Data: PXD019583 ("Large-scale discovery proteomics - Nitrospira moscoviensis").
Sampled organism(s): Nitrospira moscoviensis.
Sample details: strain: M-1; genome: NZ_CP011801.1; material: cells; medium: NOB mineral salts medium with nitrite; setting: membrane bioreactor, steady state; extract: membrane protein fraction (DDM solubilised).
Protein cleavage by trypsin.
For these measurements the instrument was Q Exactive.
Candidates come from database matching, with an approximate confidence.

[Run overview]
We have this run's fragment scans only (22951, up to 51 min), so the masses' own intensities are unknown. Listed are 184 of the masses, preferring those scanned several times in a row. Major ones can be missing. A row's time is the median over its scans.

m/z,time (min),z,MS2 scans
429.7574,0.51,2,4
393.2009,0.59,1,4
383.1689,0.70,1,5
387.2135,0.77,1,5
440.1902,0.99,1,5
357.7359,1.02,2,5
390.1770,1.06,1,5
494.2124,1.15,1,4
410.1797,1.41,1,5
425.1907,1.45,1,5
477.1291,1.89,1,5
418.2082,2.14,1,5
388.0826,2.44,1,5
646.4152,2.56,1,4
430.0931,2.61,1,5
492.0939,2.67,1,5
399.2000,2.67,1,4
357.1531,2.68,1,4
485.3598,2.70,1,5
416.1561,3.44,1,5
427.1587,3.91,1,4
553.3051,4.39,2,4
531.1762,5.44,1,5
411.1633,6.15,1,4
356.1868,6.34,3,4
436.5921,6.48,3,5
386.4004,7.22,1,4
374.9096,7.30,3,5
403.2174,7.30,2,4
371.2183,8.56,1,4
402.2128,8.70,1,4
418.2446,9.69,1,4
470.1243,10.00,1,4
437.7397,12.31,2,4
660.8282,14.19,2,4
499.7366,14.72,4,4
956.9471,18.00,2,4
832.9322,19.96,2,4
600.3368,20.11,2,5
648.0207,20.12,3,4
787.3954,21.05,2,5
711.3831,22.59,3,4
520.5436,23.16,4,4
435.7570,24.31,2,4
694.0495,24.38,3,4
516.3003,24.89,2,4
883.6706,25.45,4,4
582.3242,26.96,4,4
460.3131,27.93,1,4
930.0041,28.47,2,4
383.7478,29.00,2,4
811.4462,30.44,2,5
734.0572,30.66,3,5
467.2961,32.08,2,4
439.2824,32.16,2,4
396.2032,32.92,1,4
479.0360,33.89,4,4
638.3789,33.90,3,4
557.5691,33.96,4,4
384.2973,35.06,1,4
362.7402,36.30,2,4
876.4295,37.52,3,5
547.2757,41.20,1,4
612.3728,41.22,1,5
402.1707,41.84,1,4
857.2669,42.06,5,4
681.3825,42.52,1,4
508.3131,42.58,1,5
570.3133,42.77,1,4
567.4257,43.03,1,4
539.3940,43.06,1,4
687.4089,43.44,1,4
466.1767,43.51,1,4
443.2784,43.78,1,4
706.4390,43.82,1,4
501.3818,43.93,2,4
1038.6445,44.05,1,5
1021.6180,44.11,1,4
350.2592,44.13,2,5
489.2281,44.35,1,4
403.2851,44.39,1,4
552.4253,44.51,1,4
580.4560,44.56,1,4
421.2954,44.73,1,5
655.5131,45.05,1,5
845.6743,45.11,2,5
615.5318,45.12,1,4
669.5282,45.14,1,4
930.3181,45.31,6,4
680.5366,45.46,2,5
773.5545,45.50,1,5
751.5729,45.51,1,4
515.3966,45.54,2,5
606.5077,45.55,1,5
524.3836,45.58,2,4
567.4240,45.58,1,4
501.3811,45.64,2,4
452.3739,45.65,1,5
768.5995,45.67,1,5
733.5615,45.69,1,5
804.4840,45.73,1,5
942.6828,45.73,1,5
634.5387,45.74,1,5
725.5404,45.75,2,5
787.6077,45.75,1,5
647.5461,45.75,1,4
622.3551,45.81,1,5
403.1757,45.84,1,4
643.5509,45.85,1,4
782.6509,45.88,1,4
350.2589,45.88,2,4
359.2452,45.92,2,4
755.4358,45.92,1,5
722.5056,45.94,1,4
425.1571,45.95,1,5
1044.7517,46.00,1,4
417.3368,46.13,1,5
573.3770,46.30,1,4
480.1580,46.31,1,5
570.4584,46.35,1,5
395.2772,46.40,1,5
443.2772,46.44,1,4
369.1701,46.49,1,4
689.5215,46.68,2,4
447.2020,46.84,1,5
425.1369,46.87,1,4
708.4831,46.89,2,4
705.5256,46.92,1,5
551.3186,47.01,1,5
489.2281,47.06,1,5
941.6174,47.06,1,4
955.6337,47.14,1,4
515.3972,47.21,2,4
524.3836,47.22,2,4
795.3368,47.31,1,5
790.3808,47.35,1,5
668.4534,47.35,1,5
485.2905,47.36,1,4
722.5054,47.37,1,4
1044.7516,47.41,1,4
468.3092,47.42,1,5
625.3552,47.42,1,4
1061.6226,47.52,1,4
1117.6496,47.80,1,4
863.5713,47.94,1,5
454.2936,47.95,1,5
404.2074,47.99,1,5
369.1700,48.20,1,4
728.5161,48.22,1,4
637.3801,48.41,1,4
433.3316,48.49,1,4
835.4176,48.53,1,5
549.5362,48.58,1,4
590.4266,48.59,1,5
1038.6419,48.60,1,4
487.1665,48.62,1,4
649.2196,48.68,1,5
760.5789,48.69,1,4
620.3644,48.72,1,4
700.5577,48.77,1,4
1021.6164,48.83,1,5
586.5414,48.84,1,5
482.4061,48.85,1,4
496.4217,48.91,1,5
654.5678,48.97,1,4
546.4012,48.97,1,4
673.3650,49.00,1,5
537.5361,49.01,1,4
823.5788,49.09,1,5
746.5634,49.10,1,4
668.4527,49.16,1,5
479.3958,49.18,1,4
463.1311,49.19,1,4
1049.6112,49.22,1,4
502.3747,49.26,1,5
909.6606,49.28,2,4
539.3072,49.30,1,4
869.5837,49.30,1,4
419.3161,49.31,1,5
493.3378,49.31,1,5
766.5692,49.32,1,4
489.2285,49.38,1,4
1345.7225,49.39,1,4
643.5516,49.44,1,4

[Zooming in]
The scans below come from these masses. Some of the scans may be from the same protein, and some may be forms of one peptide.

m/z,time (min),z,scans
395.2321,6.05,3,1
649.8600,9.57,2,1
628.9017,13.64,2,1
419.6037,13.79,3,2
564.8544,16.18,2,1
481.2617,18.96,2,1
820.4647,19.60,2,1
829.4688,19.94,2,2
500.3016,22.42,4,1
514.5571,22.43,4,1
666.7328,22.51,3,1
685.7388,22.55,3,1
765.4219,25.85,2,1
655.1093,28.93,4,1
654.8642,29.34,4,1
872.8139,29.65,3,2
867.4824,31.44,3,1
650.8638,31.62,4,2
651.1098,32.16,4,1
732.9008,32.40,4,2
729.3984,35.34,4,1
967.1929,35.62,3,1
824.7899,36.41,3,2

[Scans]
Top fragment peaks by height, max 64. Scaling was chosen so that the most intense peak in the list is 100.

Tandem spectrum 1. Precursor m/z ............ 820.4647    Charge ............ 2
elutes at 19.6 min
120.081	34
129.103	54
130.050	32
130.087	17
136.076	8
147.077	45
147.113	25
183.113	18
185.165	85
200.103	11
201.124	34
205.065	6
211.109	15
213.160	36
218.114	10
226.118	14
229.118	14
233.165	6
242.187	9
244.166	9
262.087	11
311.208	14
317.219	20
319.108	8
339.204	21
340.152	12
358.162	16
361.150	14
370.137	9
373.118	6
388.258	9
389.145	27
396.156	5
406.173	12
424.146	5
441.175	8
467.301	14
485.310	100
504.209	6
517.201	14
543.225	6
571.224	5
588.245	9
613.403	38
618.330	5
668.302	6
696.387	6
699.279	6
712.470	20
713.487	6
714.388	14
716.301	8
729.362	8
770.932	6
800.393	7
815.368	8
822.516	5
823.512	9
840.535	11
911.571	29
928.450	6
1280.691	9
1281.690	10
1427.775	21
Peak labels: y1 (147.113) | y3 (317.219) | y4 (388.258) | y5 (485.310) | y6 (613.403) | y7 (712.470) | y8 (840.535) | y9 (911.571) | y13 (1280.691) | y14 (1427.775) | y14^2+ (714.388) | y15^2+ (770.932) | b2 (213.160) | b7 (729.362) | b8 (800.393) | b9 (928.450) | y1-18 (129.103) | y1-17 (130.087) | y2-18 (242.187) | y8-17 (823.512) | b12-17^2+ (618.330) | a2 (185.165) | internal QA (200.103) | internal PAG (226.118) | internal PAGL (339.204) | internal D(-h2o)SGQ (370.137) | internal FD(-h2o)SG (389.145) | imm. F (120.081) | y13 isotope (1281.690)
Call: VLFD(-h2o)SGQAQVKPAGLK
Match confidence: 0.70
Runners-up: VLFDS(-h2o)GQAQVKPAGLK - 0.15
These differ only in where the modification sits.
From: OmpA-like domain-containing protein (NITMOv2_2507, A0A0K2GD97)

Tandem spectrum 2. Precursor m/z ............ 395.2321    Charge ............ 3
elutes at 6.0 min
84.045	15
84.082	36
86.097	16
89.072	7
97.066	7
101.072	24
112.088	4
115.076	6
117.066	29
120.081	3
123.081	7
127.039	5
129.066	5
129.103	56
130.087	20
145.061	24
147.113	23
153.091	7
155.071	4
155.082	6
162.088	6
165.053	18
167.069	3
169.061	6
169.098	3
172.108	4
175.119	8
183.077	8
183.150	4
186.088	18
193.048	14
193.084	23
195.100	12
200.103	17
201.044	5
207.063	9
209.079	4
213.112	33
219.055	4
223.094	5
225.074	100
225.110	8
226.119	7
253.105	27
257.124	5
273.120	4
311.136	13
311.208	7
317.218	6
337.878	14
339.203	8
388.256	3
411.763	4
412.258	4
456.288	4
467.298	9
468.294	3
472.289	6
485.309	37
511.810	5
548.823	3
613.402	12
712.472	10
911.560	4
Peak labels: y1 (147.113) | y3 (317.218) | y4 (388.256) | y5 (485.309) | y6 (613.402) | y7 (712.472) | y9 (911.560) | y9^2+ (456.288) | y11^2+ (548.823) | b2 (145.061) | b3 (273.120) | y1-18 (129.103) | y1-17 (130.087) | y8-17^2+ (412.258) | a2 (117.066) | internal PAG (226.119) | internal GQA (257.124) | internal PAGL (339.203) | imm. Q-17 (84.045) | imm. K-17 (84.082) | imm. L/I (86.097) | imm. Q (101.072)
Call: SGQAQVKPAGLK
Match confidence: 0.99
From: OmpA-like domain-containing protein (NITMOv2_2507, A0A0K2GD97)

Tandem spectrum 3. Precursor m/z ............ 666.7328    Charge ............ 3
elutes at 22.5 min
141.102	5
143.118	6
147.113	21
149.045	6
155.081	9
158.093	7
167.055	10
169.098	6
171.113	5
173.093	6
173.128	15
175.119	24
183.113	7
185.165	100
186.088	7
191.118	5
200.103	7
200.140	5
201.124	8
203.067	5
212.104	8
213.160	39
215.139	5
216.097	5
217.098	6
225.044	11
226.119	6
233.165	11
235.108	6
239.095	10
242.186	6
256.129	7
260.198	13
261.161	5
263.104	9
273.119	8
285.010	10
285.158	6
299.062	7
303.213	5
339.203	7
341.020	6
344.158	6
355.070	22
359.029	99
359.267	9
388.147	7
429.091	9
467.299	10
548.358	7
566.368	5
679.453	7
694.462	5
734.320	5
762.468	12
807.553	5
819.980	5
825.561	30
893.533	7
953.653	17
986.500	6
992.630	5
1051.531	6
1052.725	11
Peak labels: y1 (147.113) | y2 (260.198) | y3 (359.267) | y8 (825.561) | y9 (953.653) | y10 (1052.725) | y15^2+ (762.468) | y16^2+ (819.980) | b2 (213.160) | y2-18 (242.186) | a2 (185.165) | internal PAG (226.119) | internal SGQ (273.119) | internal PAGL (339.203) | internal SGQA (344.158) | internal DSGQ (388.147) | internal PAGLK (467.299) | internal PAGLKV (566.368)
Call: VLFDSGQAQVKPAGLKVLK
Match confidence: 0.99
From: OmpA-like domain-containing protein (NITMOv2_2507, A0A0K2GD97)

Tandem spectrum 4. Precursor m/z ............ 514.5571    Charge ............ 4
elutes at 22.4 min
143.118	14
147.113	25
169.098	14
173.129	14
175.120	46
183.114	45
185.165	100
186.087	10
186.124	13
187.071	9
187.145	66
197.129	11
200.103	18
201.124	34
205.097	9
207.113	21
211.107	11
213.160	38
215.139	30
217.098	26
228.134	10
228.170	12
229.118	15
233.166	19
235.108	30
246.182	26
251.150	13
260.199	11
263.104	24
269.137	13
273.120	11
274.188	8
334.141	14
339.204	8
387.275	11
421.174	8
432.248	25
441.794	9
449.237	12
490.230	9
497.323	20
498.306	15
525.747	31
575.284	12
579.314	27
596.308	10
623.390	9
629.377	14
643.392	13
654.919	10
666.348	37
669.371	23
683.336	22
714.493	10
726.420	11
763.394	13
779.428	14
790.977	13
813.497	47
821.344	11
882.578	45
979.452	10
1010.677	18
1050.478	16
Peak labels: y1 (147.113) | y2 (260.199) | y6 (714.493) | y8 (882.578) | y8^2+ (441.794) | y9 (1010.677) | y12^2+ (654.919) | y15^2+ (790.977) | b2 (213.160) | y9-17^2+ (497.323) | a2 (185.165) | internal SGQ (273.120) | internal PAGL (339.204) | internal PAGLK(cam)V (623.390)
Call: VLFDSGQAQVKPAGLK(cam)VLK
Match confidence: 0.35
From: OmpA-like domain-containing protein (NITMOv2_2507, A0A0K2GD97), if the peptide is right

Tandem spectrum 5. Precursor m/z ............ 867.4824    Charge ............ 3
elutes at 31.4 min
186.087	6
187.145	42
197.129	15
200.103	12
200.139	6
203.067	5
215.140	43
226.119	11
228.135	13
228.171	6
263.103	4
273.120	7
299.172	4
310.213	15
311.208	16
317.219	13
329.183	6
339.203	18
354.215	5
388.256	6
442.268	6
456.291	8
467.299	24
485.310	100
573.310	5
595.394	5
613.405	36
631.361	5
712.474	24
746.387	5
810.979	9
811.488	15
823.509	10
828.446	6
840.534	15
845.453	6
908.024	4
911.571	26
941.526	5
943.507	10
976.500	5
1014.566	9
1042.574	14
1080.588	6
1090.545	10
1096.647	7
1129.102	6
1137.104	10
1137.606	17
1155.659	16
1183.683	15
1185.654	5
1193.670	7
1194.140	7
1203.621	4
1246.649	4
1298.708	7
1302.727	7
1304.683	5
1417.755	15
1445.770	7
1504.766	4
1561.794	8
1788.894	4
Relative to scan 2, the neutral mass is about 1416.75 Da heavier. The peaks in common include scan 2's y3, y4, y5, y6, y7, y9 and y9^2+.
Peak labels: y3 (317.219) | y4 (388.256) | y5 (485.310) | y6 (613.405) | y7 (712.474) | y8 (840.534) | y9 (911.571) | y9^2+ (456.291) | y11 (1096.647) | y12 (1183.683) | y13 (1298.708) | y14 (1445.770) | y19^2+ (1014.566) | y21^2+ (1137.104) | b2 (215.140) | b4 (442.268) | b5 (573.310) | b8 (943.507) | b9 (1042.574) | b10 (1155.659) | b11 (1302.727) | b12 (1417.755) | y8-17 (823.509) | b2-18 (197.129) | b3-18 (310.213) | a2 (187.145) | internal GQ (186.087) | internal QA (200.103) | internal IN-28 (200.139) | internal DS (203.067) | internal PAG (226.119) | internal IN (228.135) | internal VK (228.171) | internal FD (263.103) | internal SGQ (273.120) | internal AQV (299.172) | internal TIN (329.183) | internal PAGL (339.203) | internal KPAG (354.215) | y21^2+ isotope (1137.606)
Call: LTINMVDRVLFDSGQAQVKPAGLK
Match confidence: 0.99
From: OmpA-like domain-containing protein (NITMOv2_2507, A0A0K2GD97)

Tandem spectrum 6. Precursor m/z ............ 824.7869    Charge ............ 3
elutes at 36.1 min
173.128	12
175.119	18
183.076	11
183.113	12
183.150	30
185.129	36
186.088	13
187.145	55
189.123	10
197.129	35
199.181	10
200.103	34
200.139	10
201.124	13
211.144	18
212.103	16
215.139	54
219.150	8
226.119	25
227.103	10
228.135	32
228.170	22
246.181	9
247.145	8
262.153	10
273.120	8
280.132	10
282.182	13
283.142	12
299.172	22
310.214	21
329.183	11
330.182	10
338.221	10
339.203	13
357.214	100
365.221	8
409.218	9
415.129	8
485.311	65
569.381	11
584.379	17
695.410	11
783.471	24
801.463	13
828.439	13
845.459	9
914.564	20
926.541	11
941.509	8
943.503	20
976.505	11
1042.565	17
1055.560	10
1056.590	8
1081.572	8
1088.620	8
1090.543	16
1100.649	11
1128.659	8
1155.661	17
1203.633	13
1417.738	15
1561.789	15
Against scan 5, the neutral mass is about 128.09 Da lighter. The peaks in common include that scan's b2, b8, b9, b10 and b12. Moved by the same mass: that scan's y5 to 357.214 (y4 here), y6 to 485.311 (y5 here), y7 to 584.379 (y6 here), y9 to 783.471 (y8 here).
Peak labels: y2 (189.123) | y4 (357.214) | y5 (485.311) | y6 (584.379) | y8 (783.471) | b2 (215.139) | b8 (943.503) | b9 (1042.565) | b10 (1155.661) | b12 (1417.738) | b14 (1561.789) | y4-18 (339.203) | y7-17 (695.410) | y18-18^2+ (941.509) | b2-18 (197.129) | b3-18 (310.214) | a2 (187.145) | internal GQ (186.088) | internal QA (200.103) | internal IN-28 (200.139) | internal PAG (226.119) | internal IN (228.135) | internal VK (228.170) | internal SGQ (273.120) | internal AQV (299.172) | internal TIN (329.183)
Call: LTINMVDRVLFDSGQAQVKPAGL
Match confidence: 0.99
From: OmpA-like domain-containing protein (NITMOv2_2507, A0A0K2GD97)

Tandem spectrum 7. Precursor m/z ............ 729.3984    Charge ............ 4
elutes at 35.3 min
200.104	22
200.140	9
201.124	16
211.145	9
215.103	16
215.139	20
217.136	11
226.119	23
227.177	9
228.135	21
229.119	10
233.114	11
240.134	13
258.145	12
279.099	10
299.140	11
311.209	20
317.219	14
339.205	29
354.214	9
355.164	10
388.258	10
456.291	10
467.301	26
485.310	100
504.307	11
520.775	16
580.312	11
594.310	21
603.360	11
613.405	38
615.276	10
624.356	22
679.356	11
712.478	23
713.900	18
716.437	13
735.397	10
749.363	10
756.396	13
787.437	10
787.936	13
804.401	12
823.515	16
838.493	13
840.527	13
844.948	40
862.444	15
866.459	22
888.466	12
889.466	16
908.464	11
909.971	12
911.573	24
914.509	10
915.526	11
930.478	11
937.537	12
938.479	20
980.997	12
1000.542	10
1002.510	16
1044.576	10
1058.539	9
Peak labels: -
Call: unknown

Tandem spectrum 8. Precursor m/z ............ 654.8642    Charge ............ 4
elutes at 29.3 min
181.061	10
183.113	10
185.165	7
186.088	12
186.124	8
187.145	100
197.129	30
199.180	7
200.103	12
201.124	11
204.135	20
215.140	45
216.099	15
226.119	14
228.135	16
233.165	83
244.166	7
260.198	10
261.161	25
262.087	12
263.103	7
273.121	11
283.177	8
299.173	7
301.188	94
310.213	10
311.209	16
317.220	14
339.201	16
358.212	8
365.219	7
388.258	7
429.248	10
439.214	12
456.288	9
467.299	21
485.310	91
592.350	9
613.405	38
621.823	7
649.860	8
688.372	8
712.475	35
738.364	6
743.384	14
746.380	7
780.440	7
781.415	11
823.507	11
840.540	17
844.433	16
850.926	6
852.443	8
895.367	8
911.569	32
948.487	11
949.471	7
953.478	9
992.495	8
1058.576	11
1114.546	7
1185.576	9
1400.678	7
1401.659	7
Compared with scan 5, this peptide measures about 16.00 Da heavier. Recurring here: scan 5's y3, y4, y5, y6, y7, y8, y9 and y9^2+. Shifted by that mass: that scan's b9 to 1058.576.
Peak labels: y2 (260.198) | y3 (317.220) | y4 (388.258) | y5 (485.310) | y6 (613.405) | y7 (712.475) | y8 (840.540) | y9 (911.569) | y9^2+ (456.288) | y12^2+ (592.350) | y13^2+ (649.860) | b2 (215.140) | b6 (688.372) | b9 (1058.576) | y8-17 (823.507) | b2-18 (197.129) | b3-18 (310.213) | b15-18^2+ (844.433) | a2 (187.145) | internal GQ (186.088) | internal QA (200.103) | internal PAG (226.119) | internal IN (228.135) | internal LF-28 (233.165) | internal LF (261.161) | internal NM(ox) (262.087) | internal FD (263.103) | internal SGQ (273.121) | internal AQV (299.173) | internal PAGL (339.201)
Call: LTINM(ox)VDRVLFDSGQAQVKPAGLK
Match confidence: 0.99
From: OmpA-like domain-containing protein (NITMOv2_2507, A0A0K2GD97)

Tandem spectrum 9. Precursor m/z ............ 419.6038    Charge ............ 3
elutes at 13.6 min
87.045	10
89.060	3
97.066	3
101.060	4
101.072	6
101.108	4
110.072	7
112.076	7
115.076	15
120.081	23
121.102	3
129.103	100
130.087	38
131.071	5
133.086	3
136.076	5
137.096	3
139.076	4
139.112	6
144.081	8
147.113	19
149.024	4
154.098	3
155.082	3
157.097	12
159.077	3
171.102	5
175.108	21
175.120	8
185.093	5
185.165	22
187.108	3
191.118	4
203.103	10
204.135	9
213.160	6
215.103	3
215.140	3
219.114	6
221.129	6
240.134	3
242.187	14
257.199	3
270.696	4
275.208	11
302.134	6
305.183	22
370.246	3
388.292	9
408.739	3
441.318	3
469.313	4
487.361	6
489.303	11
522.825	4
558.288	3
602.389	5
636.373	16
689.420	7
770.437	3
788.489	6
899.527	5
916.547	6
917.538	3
Peak labels: y1 (147.113) | y2 (275.208) | y3 (388.292) | y4 (487.361) | y5 (602.389) | y6 (689.420) | y7 (788.489) | y8 (916.547) | y9^2+ (522.825) | b2 (213.160) | b4 (469.313) | b7 (770.437) | y1-18 (129.103) | y1-17 (130.087) | y2-18 (257.199) | y8-17 (899.527) | a2 (185.165) | a4 (441.318) | internal VSD (302.134) | internal LKQ (370.246) | imm. Q (101.072) | imm. K (101.108)
Call: VLKQVSDVLKK
Match confidence: 0.99
From: OmpA-like domain-containing protein (NITMOv2_2507, A0A0K2GD97)

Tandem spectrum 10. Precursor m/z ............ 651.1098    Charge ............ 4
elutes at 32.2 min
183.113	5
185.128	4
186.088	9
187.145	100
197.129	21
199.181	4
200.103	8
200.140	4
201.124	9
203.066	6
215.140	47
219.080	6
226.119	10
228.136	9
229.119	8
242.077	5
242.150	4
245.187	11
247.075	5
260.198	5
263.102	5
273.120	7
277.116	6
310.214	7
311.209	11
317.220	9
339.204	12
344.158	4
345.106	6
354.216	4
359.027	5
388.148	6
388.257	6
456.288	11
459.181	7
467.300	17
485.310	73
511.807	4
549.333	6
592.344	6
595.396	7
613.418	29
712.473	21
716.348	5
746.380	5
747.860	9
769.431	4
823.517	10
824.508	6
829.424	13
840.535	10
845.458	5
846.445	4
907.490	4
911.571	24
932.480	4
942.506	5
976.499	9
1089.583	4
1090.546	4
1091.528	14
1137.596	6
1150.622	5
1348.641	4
Against scan 5, this peptide measures about 0.98 Da heavier. Shared peaks include that scan's b2, y3, y4, y5, y7, y8, y9 and y9^2+. Moved by the same mass, divided by the ion's charge: that scan's y21^2+ to 1137.596.
Peak labels: y2 (260.198) | y3 (317.220) | y4 (388.257) | y5 (485.310) | y7 (712.473) | y8 (840.535) | y9 (911.571) | y9^2+ (456.288) | y12^2+ (592.344) | y21^2+ (1137.596) | b2 (215.140) | y10-17^2+ (511.807) | b2-18 (197.129) | b3-18 (310.214) | a2 (187.145) | internal GQ (186.088) | internal QA (200.103) | internal QV-28 (200.140) | internal IN(deam)-28 (201.124) | internal DS (203.066) | internal N(deam)M-28 (219.080) | internal PAG (226.119) | internal QV (228.136) | internal IN(deam) (229.119) | internal AGL (242.150) | internal N(deam)M (247.075) | internal FD (263.102) | internal SGQ (273.120) | internal PAGL (339.204) | internal SGQA (344.158) | internal KPAG (354.216) | internal DSGQ (388.148)
Call: LTIN(deam)MVDRVLFDSGQAQVKPAGLK
Match confidence: 0.80
From: OmpA-like domain-containing protein (NITMOv2_2507, A0A0K2GD97), if the peptide is right

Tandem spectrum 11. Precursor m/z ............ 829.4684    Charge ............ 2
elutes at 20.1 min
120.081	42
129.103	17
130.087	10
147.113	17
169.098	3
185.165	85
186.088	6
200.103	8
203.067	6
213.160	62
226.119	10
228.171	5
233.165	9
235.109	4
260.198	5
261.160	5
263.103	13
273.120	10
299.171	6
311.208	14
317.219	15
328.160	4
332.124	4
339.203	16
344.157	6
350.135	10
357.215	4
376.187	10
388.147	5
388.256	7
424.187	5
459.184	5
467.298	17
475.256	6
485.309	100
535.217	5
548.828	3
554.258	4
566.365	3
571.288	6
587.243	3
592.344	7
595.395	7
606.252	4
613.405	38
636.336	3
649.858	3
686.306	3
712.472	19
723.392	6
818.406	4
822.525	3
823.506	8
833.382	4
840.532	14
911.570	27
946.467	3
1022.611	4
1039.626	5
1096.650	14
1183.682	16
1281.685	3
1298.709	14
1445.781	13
Against scan 3, the neutral mass is about 340.25 Da lighter. Recurring here: scan 3's b2, y1 and y2. Moved by the same mass, divided by the ion's charge: scan 3's y8 to 485.309 (y5 here), y9 to 613.405 (y6 here), y10 to 712.472 (y7 here), y15^2+ to 592.344 (y12^2+ here), y16^2+ to 649.858 (y13^2+ here).
Peak labels: y1 (147.113) | y2 (260.198) | y3 (317.219) | y4 (388.256) | y5 (485.309) | y6 (613.405) | y7 (712.472) | y8 (840.532) | y9 (911.570) | y10 (1039.626) | y11 (1096.650) | y11^2+ (548.828) | y12 (1183.682) | y12^2+ (592.344) | y13 (1298.709) | y13^2+ (649.858) | y14 (1445.781) | y14^2+ (723.392) | b2 (213.160) | b4 (475.256) | b8 (818.406) | b9 (946.467) | y1-18 (129.103) | y1-17 (130.087) | y8-17 (823.506) | y13-17 (1281.685) | a2 (185.165) | internal PA (169.098) | internal GQ (186.088) | internal QA (200.103) | internal DS (203.067) | internal PAG (226.119) | internal VK (228.171) | internal LF-28 (233.165) | internal FD-28 (235.109) | internal LF (261.160) | internal FD (263.103) | internal SGQ (273.120) | internal AQV (299.171) | internal QAQ (328.160) | internal FDS-18 (332.124) | internal PAGL (339.203) | internal SGQA (344.157) | internal FDS (350.135) | internal LFD (376.187) | internal DSGQ (388.147) | imm. F (120.081)
Call: VLFDSGQAQVKPAGLK
Match confidence: 0.99
From: OmpA-like domain-containing protein (NITMOv2_2507, A0A0K2GD97)

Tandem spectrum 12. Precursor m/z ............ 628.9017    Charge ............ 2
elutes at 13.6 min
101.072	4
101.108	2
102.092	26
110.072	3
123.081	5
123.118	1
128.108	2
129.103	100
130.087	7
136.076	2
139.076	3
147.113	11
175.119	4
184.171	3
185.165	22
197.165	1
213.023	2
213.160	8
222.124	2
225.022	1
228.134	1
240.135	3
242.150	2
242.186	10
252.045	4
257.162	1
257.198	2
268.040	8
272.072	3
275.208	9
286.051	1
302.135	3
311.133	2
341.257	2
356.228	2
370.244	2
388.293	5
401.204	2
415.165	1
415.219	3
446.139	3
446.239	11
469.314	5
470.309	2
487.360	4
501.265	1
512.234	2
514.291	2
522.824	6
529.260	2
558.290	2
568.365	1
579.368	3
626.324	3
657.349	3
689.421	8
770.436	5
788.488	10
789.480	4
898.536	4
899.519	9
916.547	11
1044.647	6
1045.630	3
The same neutral mass as scan 9, at another charge and at about the same time. Shared peaks include scan 9's y1, y2, y3, y4, y6, y7, y8 and y9^2+.
Peak labels: y1 (147.113) | y2 (275.208) | y3 (388.293) | y4 (487.360) | y6 (689.421) | y7 (788.488) | y8 (916.547) | y9 (1044.647) | y9^2+ (522.824) | y10^2+ (579.368) | b2 (213.160) | b3 (341.257) | b4 (469.314) | b7 (770.436) | y1-18 (129.103) | y1-17 (130.087) | y2-18 (257.198) | y8-18 (898.536) | y8-17 (899.519) | a2 (185.165) | internal VSD (302.135) | internal KQV (356.228) | internal LKQ (370.244) | internal VSDV (401.204) | internal SDVL (415.219) | imm. Q (101.072) | imm. K (101.108)
Call: VLKQVSDVLKK
Match confidence: 0.99
From: OmpA-like domain-containing protein (NITMOv2_2507, A0A0K2GD97)

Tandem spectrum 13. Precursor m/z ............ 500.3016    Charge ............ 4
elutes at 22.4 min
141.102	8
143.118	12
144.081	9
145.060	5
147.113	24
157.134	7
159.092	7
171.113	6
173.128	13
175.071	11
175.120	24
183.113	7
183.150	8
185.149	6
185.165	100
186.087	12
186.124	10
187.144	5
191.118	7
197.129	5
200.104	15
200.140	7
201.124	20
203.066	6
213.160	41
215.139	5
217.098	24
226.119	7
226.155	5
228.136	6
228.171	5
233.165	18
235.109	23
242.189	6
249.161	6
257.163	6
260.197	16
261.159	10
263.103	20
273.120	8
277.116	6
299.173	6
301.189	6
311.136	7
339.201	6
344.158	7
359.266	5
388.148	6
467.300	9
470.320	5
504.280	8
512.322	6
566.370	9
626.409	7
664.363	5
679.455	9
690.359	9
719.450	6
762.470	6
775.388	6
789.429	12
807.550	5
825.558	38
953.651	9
The same neutral mass as scan 3, at another charge and at about the same time. The peaks in common include scan 3's b2, y1, y2, y3, y8, y9 and y15^2+.
Peak labels: y1 (147.113) | y2 (260.197) | y3 (359.266) | y8 (825.558) | y9 (953.651) | y12^2+ (626.409) | y15^2+ (762.470) | b2 (213.160) | y2-18 (242.189) | a2 (185.165) | internal PAG (226.119) | internal SGQ (273.120) | internal AQV (299.173) | internal PAGL (339.201) | internal SGQA (344.158) | internal DSGQ (388.148) | internal PAGLK (467.300) | internal PAGLKV (566.370)
Call: VLFDSGQAQVKPAGLKVLK
Match confidence: 0.90
From: OmpA-like domain-containing protein (NITMOv2_2507, A0A0K2GD97)

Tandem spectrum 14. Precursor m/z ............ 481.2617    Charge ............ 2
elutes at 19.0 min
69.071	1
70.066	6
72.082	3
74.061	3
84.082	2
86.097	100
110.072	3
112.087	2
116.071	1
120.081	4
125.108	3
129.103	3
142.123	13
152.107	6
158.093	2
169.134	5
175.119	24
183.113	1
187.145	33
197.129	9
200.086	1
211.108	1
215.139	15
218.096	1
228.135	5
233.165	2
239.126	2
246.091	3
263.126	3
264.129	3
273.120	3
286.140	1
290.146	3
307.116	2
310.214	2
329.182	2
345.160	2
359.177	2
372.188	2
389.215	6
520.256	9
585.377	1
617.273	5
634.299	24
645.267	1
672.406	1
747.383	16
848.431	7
Peak labels: y1 (175.119) | y2 (290.146) | y3 (389.215) | y4 (520.256) | y5 (634.299) | y6 (747.383) | y7 (848.431) | b2 (215.139) | y1-17 (158.093) | y2-17 (273.120) | y3-17 (372.188) | y5-17 (617.273) | b2-18 (197.129) | b3-18 (310.214) | a2 (187.145) | internal NM-28 (218.096) | internal IN (228.135) | internal NM (246.091) | internal TIN (329.182) | internal NMV (345.160) | internal INM (359.177) | imm. V (72.082) | imm. T (74.061) | imm. L/I (86.097) | imm. R-17 (112.087)
Call: LTINMVDR
Match confidence: 0.99
From: OmpA-like domain-containing protein (NITMOv2_2507, A0A0K2GD97)

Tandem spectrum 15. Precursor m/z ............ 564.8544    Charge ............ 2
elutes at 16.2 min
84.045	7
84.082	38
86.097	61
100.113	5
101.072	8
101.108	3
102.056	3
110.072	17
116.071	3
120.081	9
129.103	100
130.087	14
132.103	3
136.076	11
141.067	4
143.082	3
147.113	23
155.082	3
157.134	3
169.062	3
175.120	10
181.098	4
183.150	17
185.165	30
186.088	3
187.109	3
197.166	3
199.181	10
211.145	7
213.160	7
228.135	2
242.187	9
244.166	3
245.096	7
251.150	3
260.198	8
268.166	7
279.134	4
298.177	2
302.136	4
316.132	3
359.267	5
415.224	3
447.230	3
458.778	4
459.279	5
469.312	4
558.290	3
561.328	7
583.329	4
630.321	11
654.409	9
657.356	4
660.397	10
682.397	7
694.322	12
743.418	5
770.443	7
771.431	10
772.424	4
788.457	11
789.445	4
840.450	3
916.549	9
Relative to scan 12, this peptide measures about 128.09 Da lighter. Recurring here: scan 12's b2, b4, b7 and y1. Shifted by that mass: scan 12's y3 to 260.198 (y2 here), y4 to 359.267 (y3 here), y6 to 561.328 (y5 here), y7 to 660.397 (y6 here), y8 to 788.457 (y7 here).
Peak labels: y1 (147.113) | y2 (260.198) | y3 (359.267) | y5 (561.328) | y6 (660.397) | y7 (788.457) | y8 (916.549) | y8^2+ (458.778) | b2 (213.160) | b4 (469.312) | b7 (770.443) | y1-18 (129.103) | y1-17 (130.087) | y2-18 (242.187) | y7-17 (771.431) | a2 (185.165) | internal VSD (302.136) | imm. Q-17 (84.045) | imm. K-17 (84.082) | imm. L/I (86.097) | imm. Q (101.072) | imm. K (101.108)
Call: VLKQVSDVLK
Match confidence: 0.99
From: OmpA-like domain-containing protein (NITMOv2_2507, A0A0K2GD97)

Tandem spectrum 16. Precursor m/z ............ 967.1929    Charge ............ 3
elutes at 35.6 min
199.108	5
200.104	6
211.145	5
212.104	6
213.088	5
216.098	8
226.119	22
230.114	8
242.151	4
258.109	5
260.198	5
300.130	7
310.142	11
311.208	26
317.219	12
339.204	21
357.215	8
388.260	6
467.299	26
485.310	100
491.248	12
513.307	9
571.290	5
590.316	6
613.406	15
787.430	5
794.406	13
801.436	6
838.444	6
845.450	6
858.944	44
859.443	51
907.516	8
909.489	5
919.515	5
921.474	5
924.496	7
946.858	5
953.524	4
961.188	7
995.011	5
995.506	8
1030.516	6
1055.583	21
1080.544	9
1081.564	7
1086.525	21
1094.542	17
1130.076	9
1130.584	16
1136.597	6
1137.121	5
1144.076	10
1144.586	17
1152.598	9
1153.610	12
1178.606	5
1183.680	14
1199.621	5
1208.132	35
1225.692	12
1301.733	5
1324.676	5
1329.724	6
Peak labels: y2 (260.198) | y3 (317.219) | y4 (388.260) | y5 (485.310) | y6 (613.406) | y12 (1183.680) | y17^2+ (907.516) | y21^2+ (1137.121) | y25^3+ (919.515) | b2 (300.130) | b9 (1086.525) | b13^2+ (801.436) | b14^2+ (858.944) | b17^2+ (995.011) | b18^2+ (1030.516) | b19^2+ (1094.542) | b20^2+ (1144.076) | b21^2+ (1208.132) | b11-17 (1324.676) | b21-17^2+ (1199.621) | precursor-18^3+ (961.188) | internal QA (200.104) | internal PAG (226.119) | internal AGL (242.151) | internal PAGL (339.204) | b14^2+ isotope (859.443) | b17^2+ isotope (995.506) | b20^2+ isotope (1144.586)
Call: (fo)-DRLTINMVDRVLFDSGQAQVKPAGLK
Match confidence: 0.40
From: OmpA-like domain-containing protein (NITMOv2_2507, A0A0K2GD97), if the peptide is right

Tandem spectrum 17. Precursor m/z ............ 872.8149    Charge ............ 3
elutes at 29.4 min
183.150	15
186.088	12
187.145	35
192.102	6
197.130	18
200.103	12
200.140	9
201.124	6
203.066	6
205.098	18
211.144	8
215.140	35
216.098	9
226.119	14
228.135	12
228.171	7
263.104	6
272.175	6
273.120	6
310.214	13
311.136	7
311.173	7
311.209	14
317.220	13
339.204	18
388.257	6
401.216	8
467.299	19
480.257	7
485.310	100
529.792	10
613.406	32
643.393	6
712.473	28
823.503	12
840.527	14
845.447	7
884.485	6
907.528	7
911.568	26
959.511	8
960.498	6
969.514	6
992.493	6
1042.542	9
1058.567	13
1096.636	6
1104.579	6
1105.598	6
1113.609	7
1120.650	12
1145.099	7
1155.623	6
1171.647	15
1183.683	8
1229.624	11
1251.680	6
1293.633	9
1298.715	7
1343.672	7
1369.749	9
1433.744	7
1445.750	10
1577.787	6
The same neutral mass as scan 8, in a different charge state and at about the same time. Shared peaks include that scan's b9, y3, y4, y5, y6, y7, y8 and y9.
Peak labels: y3 (317.220) | y4 (388.257) | y5 (485.310) | y6 (613.406) | y7 (712.473) | y8 (840.527) | y9 (911.568) | y11 (1096.636) | y12 (1183.683) | y13 (1298.715) | y14 (1445.750) | y17^2+ (907.528) | y21^2+ (1145.099) | b2 (215.140) | b8 (959.511) | b8^2+ (480.257) | b9 (1058.567) | b9^2+ (529.792) | b10 (1171.647) | b12 (1433.744) | b14 (1577.787) | y8-17 (823.503) | b2-18 (197.130) | b3-18 (310.214) | b12-64 (1369.749) | a2 (187.145) | internal GQ (186.088) | internal QA (200.103) | internal IN-28 (200.140) | internal DS (203.066) | internal PAG (226.119) | internal IN (228.135) | internal VK (228.171) | internal FD (263.104) | internal SGQ (273.120) | internal PAGL (339.204)
Call: LTINM(ox)VDRVLFDSGQAQVKPAGLK
Match confidence: 0.99
From: OmpA-like domain-containing protein (NITMOv2_2507, A0A0K2GD97)

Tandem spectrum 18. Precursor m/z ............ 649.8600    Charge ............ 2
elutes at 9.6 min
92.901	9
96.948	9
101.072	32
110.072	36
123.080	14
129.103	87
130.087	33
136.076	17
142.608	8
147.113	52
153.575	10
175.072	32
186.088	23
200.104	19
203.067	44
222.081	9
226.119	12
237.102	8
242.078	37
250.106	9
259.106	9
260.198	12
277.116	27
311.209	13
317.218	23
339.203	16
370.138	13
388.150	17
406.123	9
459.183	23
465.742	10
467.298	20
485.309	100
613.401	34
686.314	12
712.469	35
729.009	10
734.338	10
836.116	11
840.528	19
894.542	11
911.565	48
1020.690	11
Compared with scan 2, this peptide measures about 115.03 Da heavier. Recurring here: that scan's y1, y3, y5, y6, y7 and y9. Moved by the same mass: scan 2's b3 to 388.150 (b4 here).
Peak labels: y1 (147.113) | y2 (260.198) | y3 (317.218) | y5 (485.309) | y6 (613.401) | y7 (712.469) | y8 (840.528) | y9 (911.565) | b2 (203.067) | b4 (388.150) | b5 (459.183) | b7 (686.314) | y1-18 (129.103) | y1-17 (130.087) | y9-17 (894.542) | b3-18 (242.078) | b4-18 (370.138) | a2 (175.072) | internal GQ (186.088) | internal QA (200.104) | internal PAG (226.119) | internal PAGL (339.203) | imm. Q (101.072)
Call: DSGQAQVKPAGLK
Match confidence: 0.99
From: OmpA-like domain-containing protein (NITMOv2_2507, A0A0K2GD97)

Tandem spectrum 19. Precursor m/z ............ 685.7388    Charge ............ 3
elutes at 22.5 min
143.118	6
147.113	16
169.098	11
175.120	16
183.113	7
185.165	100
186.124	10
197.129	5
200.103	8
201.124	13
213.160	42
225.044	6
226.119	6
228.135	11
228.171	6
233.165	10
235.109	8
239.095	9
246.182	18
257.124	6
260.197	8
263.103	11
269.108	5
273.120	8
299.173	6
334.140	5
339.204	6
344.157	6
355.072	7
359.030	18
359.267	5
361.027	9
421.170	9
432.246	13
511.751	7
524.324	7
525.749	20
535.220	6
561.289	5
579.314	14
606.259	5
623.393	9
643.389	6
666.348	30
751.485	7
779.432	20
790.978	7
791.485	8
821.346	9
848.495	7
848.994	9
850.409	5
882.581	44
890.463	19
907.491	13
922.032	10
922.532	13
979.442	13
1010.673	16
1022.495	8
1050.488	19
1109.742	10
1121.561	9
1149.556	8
Against scan 13, this peptide measures about 57.02 Da heavier. Recurring here: that scan's b2, y1, y2 and y3. Moved by the same mass, divided by the ion's charge: scan 13's y8 to 882.581, y9 to 1010.673, y15^2+ to 790.978.
Peak labels: y1 (147.113) | y2 (260.197) | y3 (359.267) | y8 (882.581) | y9 (1010.673) | y10 (1109.742) | y15^2+ (790.978) | y16^2+ (848.495) | y17^2+ (922.032) | b2 (213.160) | a2 (185.165) | internal PAG (226.119) | internal GQA (257.124) | internal SGQ (273.120) | internal AQV (299.173) | internal PAGL (339.204) | internal SGQA (344.157) | internal PAGLK(cam) (524.324) | internal PAGLK(cam)V (623.393) | y15^2+ isotope (791.485) | y16^2+ isotope (848.994) | y17^2+ isotope (922.532)
Call: VLFDSGQAQVKPAGLK(cam)VLK
Match confidence: 0.70
From: OmpA-like domain-containing protein (NITMOv2_2507, A0A0K2GD97), if the peptide is right

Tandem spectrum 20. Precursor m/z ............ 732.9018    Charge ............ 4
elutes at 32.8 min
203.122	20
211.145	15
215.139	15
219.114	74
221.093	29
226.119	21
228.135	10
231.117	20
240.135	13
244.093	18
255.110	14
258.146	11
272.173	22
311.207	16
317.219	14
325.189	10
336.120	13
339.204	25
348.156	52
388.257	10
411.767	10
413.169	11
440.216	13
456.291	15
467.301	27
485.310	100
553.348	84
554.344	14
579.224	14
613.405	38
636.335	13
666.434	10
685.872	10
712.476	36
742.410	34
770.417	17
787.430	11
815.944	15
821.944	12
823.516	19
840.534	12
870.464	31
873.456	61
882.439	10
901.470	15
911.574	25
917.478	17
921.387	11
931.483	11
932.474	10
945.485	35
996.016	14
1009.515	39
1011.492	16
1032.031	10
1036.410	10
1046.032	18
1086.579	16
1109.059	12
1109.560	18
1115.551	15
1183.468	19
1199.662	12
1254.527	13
Peak labels: -
Call: no reliable match

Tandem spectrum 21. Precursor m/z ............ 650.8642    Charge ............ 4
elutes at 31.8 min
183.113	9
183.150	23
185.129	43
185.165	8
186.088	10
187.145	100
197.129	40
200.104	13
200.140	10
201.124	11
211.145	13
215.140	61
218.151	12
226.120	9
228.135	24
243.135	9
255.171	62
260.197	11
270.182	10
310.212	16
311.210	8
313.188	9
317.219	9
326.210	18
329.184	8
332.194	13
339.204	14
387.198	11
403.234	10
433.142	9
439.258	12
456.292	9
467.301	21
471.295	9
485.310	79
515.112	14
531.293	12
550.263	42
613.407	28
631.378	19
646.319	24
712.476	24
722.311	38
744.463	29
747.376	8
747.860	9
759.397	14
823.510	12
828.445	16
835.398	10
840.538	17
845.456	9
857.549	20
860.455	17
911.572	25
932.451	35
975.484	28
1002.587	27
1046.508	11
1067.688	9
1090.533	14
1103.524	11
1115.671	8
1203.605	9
Same neutral mass as scan 5, in a different charge state and at about the same time. Shared peaks include that scan's b2, y3, y5, y6, y7, y8, y9 and y9^2+.
Peak labels: y2 (260.197) | y3 (317.219) | y5 (485.310) | y6 (613.407) | y7 (712.476) | y8 (840.538) | y9 (911.572) | y9^2+ (456.292) | b2 (215.140) | y8-17 (823.510) | b2-18 (197.129) | b3-18 (310.212) | a2 (187.145) | internal PAG (226.120) | internal TIN (329.184) | internal PAGL (339.204)
Call: LTINMVDRVLFDSGQAQVKPAGLK
Match confidence: 0.90
From: OmpA-like domain-containing protein (NITMOv2_2507, A0A0K2GD97)

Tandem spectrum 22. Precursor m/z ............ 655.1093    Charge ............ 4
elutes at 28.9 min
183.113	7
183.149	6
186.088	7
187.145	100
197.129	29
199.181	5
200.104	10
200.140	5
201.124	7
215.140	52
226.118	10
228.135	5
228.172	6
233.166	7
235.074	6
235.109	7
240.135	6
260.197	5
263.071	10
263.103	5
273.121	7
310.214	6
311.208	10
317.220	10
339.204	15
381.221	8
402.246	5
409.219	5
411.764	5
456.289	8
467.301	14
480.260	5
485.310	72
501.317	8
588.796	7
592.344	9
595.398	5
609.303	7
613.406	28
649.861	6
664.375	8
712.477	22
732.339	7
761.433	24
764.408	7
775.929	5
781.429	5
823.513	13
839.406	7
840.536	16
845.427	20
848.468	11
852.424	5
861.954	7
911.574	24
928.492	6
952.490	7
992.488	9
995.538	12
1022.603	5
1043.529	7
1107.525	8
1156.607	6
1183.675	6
Peak labels: y2 (260.197) | y3 (317.220) | y5 (485.310) | y6 (613.406) | y7 (712.477) | y8 (840.536) | y9 (911.574) | y9^2+ (456.289) | y12 (1183.675) | y12^2+ (592.344) | y13^2+ (649.861) | b2 (215.140) | y8-17 (823.513) | y10-17 (1022.603) | b2-18 (197.129) | b3-18 (310.214) | b15-17^2+ (845.427) | a2 (187.145) | internal GQ (186.088) | internal QA (200.104) | internal QV-28 (200.140) | internal PAG (226.118) | internal QV (228.135) | internal VK (228.172) | internal N(deam)M(ox)-28 (235.074) | internal FD-28 (235.109) | internal N(deam)M(ox) (263.071) | internal FD (263.103) | internal SGQ (273.121) | internal PAGL (339.204)
Call: LTIN(deam)M(ox)VDRVLFDSGQAQVKPAGLK
Match confidence: 0.40
From: OmpA-like domain-containing protein (NITMOv2_2507, A0A0K2GD97), if the peptide is right

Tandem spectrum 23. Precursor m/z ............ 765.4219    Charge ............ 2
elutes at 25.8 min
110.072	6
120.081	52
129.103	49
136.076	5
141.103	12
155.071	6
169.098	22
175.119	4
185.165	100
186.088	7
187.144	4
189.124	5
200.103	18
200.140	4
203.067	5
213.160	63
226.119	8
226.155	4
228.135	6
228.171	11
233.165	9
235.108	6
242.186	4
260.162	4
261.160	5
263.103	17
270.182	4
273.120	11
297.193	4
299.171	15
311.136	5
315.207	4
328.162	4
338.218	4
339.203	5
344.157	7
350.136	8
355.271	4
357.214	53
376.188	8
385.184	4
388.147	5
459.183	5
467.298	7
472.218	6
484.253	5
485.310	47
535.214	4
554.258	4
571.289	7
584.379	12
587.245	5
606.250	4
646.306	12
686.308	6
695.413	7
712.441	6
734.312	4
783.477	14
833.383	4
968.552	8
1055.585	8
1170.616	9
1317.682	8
Relative to scan 11, this peptide measures about 128.09 Da lighter. The peaks in common include that scan's b2. Shifted by that mass: scan 11's y3 to 189.124 (y2 here), y4 to 260.162 (y3 here), y5 to 357.214 (y4 here), y6 to 485.310 (y5 here), y7 to 584.379 (y6 here).
Peak labels: y2 (189.124) | y3 (260.162) | y4 (357.214) | y5 (485.310) | y6 (584.379) | y7 (712.441) | y8 (783.477) | y10 (968.552) | y11 (1055.585) | y12 (1170.616) | y13 (1317.682) | b2 (213.160) | y4-18 (339.203) | y7-17 (695.413) | a2 (185.165) | internal PA-28 (141.103) | internal PA (169.098) | internal GQ (186.088) | internal QA (200.103) | internal QV-28 (200.140) | internal DS (203.067) | internal PAG (226.119) | internal KP (226.155) | internal QV (228.135) | internal VK (228.171) | internal LF-28 (233.165) | internal FD-28 (235.108) | internal LF (261.160) | internal FD (263.103) | internal SGQ (273.120) | internal KPA (297.193) | internal AQV (299.171) | internal QAQ (328.162) | internal SGQA (344.157) | internal FDS (350.136) | internal LFD (376.188) | internal GQAQ (385.184) | internal DSGQ (388.147) | imm. F (120.081)
Call: VLFDSGQAQVKPAGL
Match confidence: 0.99
From: OmpA-like domain-containing protein (NITMOv2_2507, A0A0K2GD97)

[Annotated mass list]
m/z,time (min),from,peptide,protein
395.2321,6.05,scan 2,SGQAQVKPAGLK,OmpA-like domain-containing protein (A0A0K2GD97)
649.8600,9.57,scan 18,DSGQAQVKPAGLK,OmpA-like domain-containing protein (A0A0K2GD97)
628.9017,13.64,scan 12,VLKQVSDVLKK,OmpA-like domain-containing protein (A0A0K2GD97)
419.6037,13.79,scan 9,VLKQVSDVLKK,OmpA-like domain-containing protein (A0A0K2GD97)
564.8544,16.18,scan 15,VLKQVSDVLK,OmpA-like domain-containing protein (A0A0K2GD97)
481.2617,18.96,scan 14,LTINMVDR,OmpA-like domain-containing protein (A0A0K2GD97)
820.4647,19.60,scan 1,VLFD(-h2o)SGQAQVKPAGLK (site uncertain),OmpA-like domain-containing protein (A0A0K2GD97)
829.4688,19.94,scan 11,VLFDSGQAQVKPAGLK,OmpA-like domain-containing protein (A0A0K2GD97)
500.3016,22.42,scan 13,VLFDSGQAQVKPAGLKVLK,OmpA-like domain-containing protein (A0A0K2GD97)
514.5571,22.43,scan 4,VLFDSGQAQVKPAGLK(cam)VLK (only a guess),"OmpA-like domain-containing protein (A0A0K2GD97), if the peptide is right"
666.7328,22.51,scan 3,VLFDSGQAQVKPAGLKVLK,OmpA-like domain-containing protein (A0A0K2GD97)
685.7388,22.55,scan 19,VLFDSGQAQVKPAGLK(cam)VLK (uncertain),"OmpA-like domain-containing protein (A0A0K2GD97), if the peptide is right"
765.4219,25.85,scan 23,VLFDSGQAQVKPAGL,OmpA-like domain-containing protein (A0A0K2GD97)
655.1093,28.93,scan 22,LTIN(deam)M(ox)VDRVLFDSGQAQVKPAGLK (only a guess),"OmpA-like domain-containing protein (A0A0K2GD97), if the peptide is right"
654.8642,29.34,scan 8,LTINM(ox)VDRVLFDSGQAQVKPAGLK,OmpA-like domain-containing protein (A0A0K2GD97)
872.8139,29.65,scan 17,LTINM(ox)VDRVLFDSGQAQVKPAGLK,OmpA-like domain-containing protein (A0A0K2GD97)
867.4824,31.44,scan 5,LTINMVDRVLFDSGQAQVKPAGLK,OmpA-like domain-containing protein (A0A0K2GD97)
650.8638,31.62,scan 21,LTINMVDRVLFDSGQAQVKPAGLK,OmpA-like domain-containing protein (A0A0K2GD97)
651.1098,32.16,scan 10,LTIN(deam)MVDRVLFDSGQAQVKPAGLK (uncertain),"OmpA-like domain-containing protein (A0A0K2GD97), if the peptide is right"
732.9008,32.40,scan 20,not assigned,-
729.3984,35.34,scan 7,not assigned,-
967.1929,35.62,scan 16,(fo)-DRLTINMVDRVLFDSGQAQVKPAGLK (only a guess),"OmpA-like domain-containing protein (A0A0K2GD97), if the peptide is right"
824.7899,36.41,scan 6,LTINMVDRVLFDSGQAQVKPAGL,OmpA-like domain-containing protein (A0A0K2GD97)

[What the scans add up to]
- Scans 1, 2, 3, 5, 6, 8, 9, 11, 12, 13, 14, 15, 17, 18, 21 and 23: 10 peptides of OmpA-like domain-containing protein (NITMOv2_2507, A0A0K2GD97). These scans cover residues 382-416 of its 513 residues. Scans 4, 10, 16, 19 and 22 may belong here too.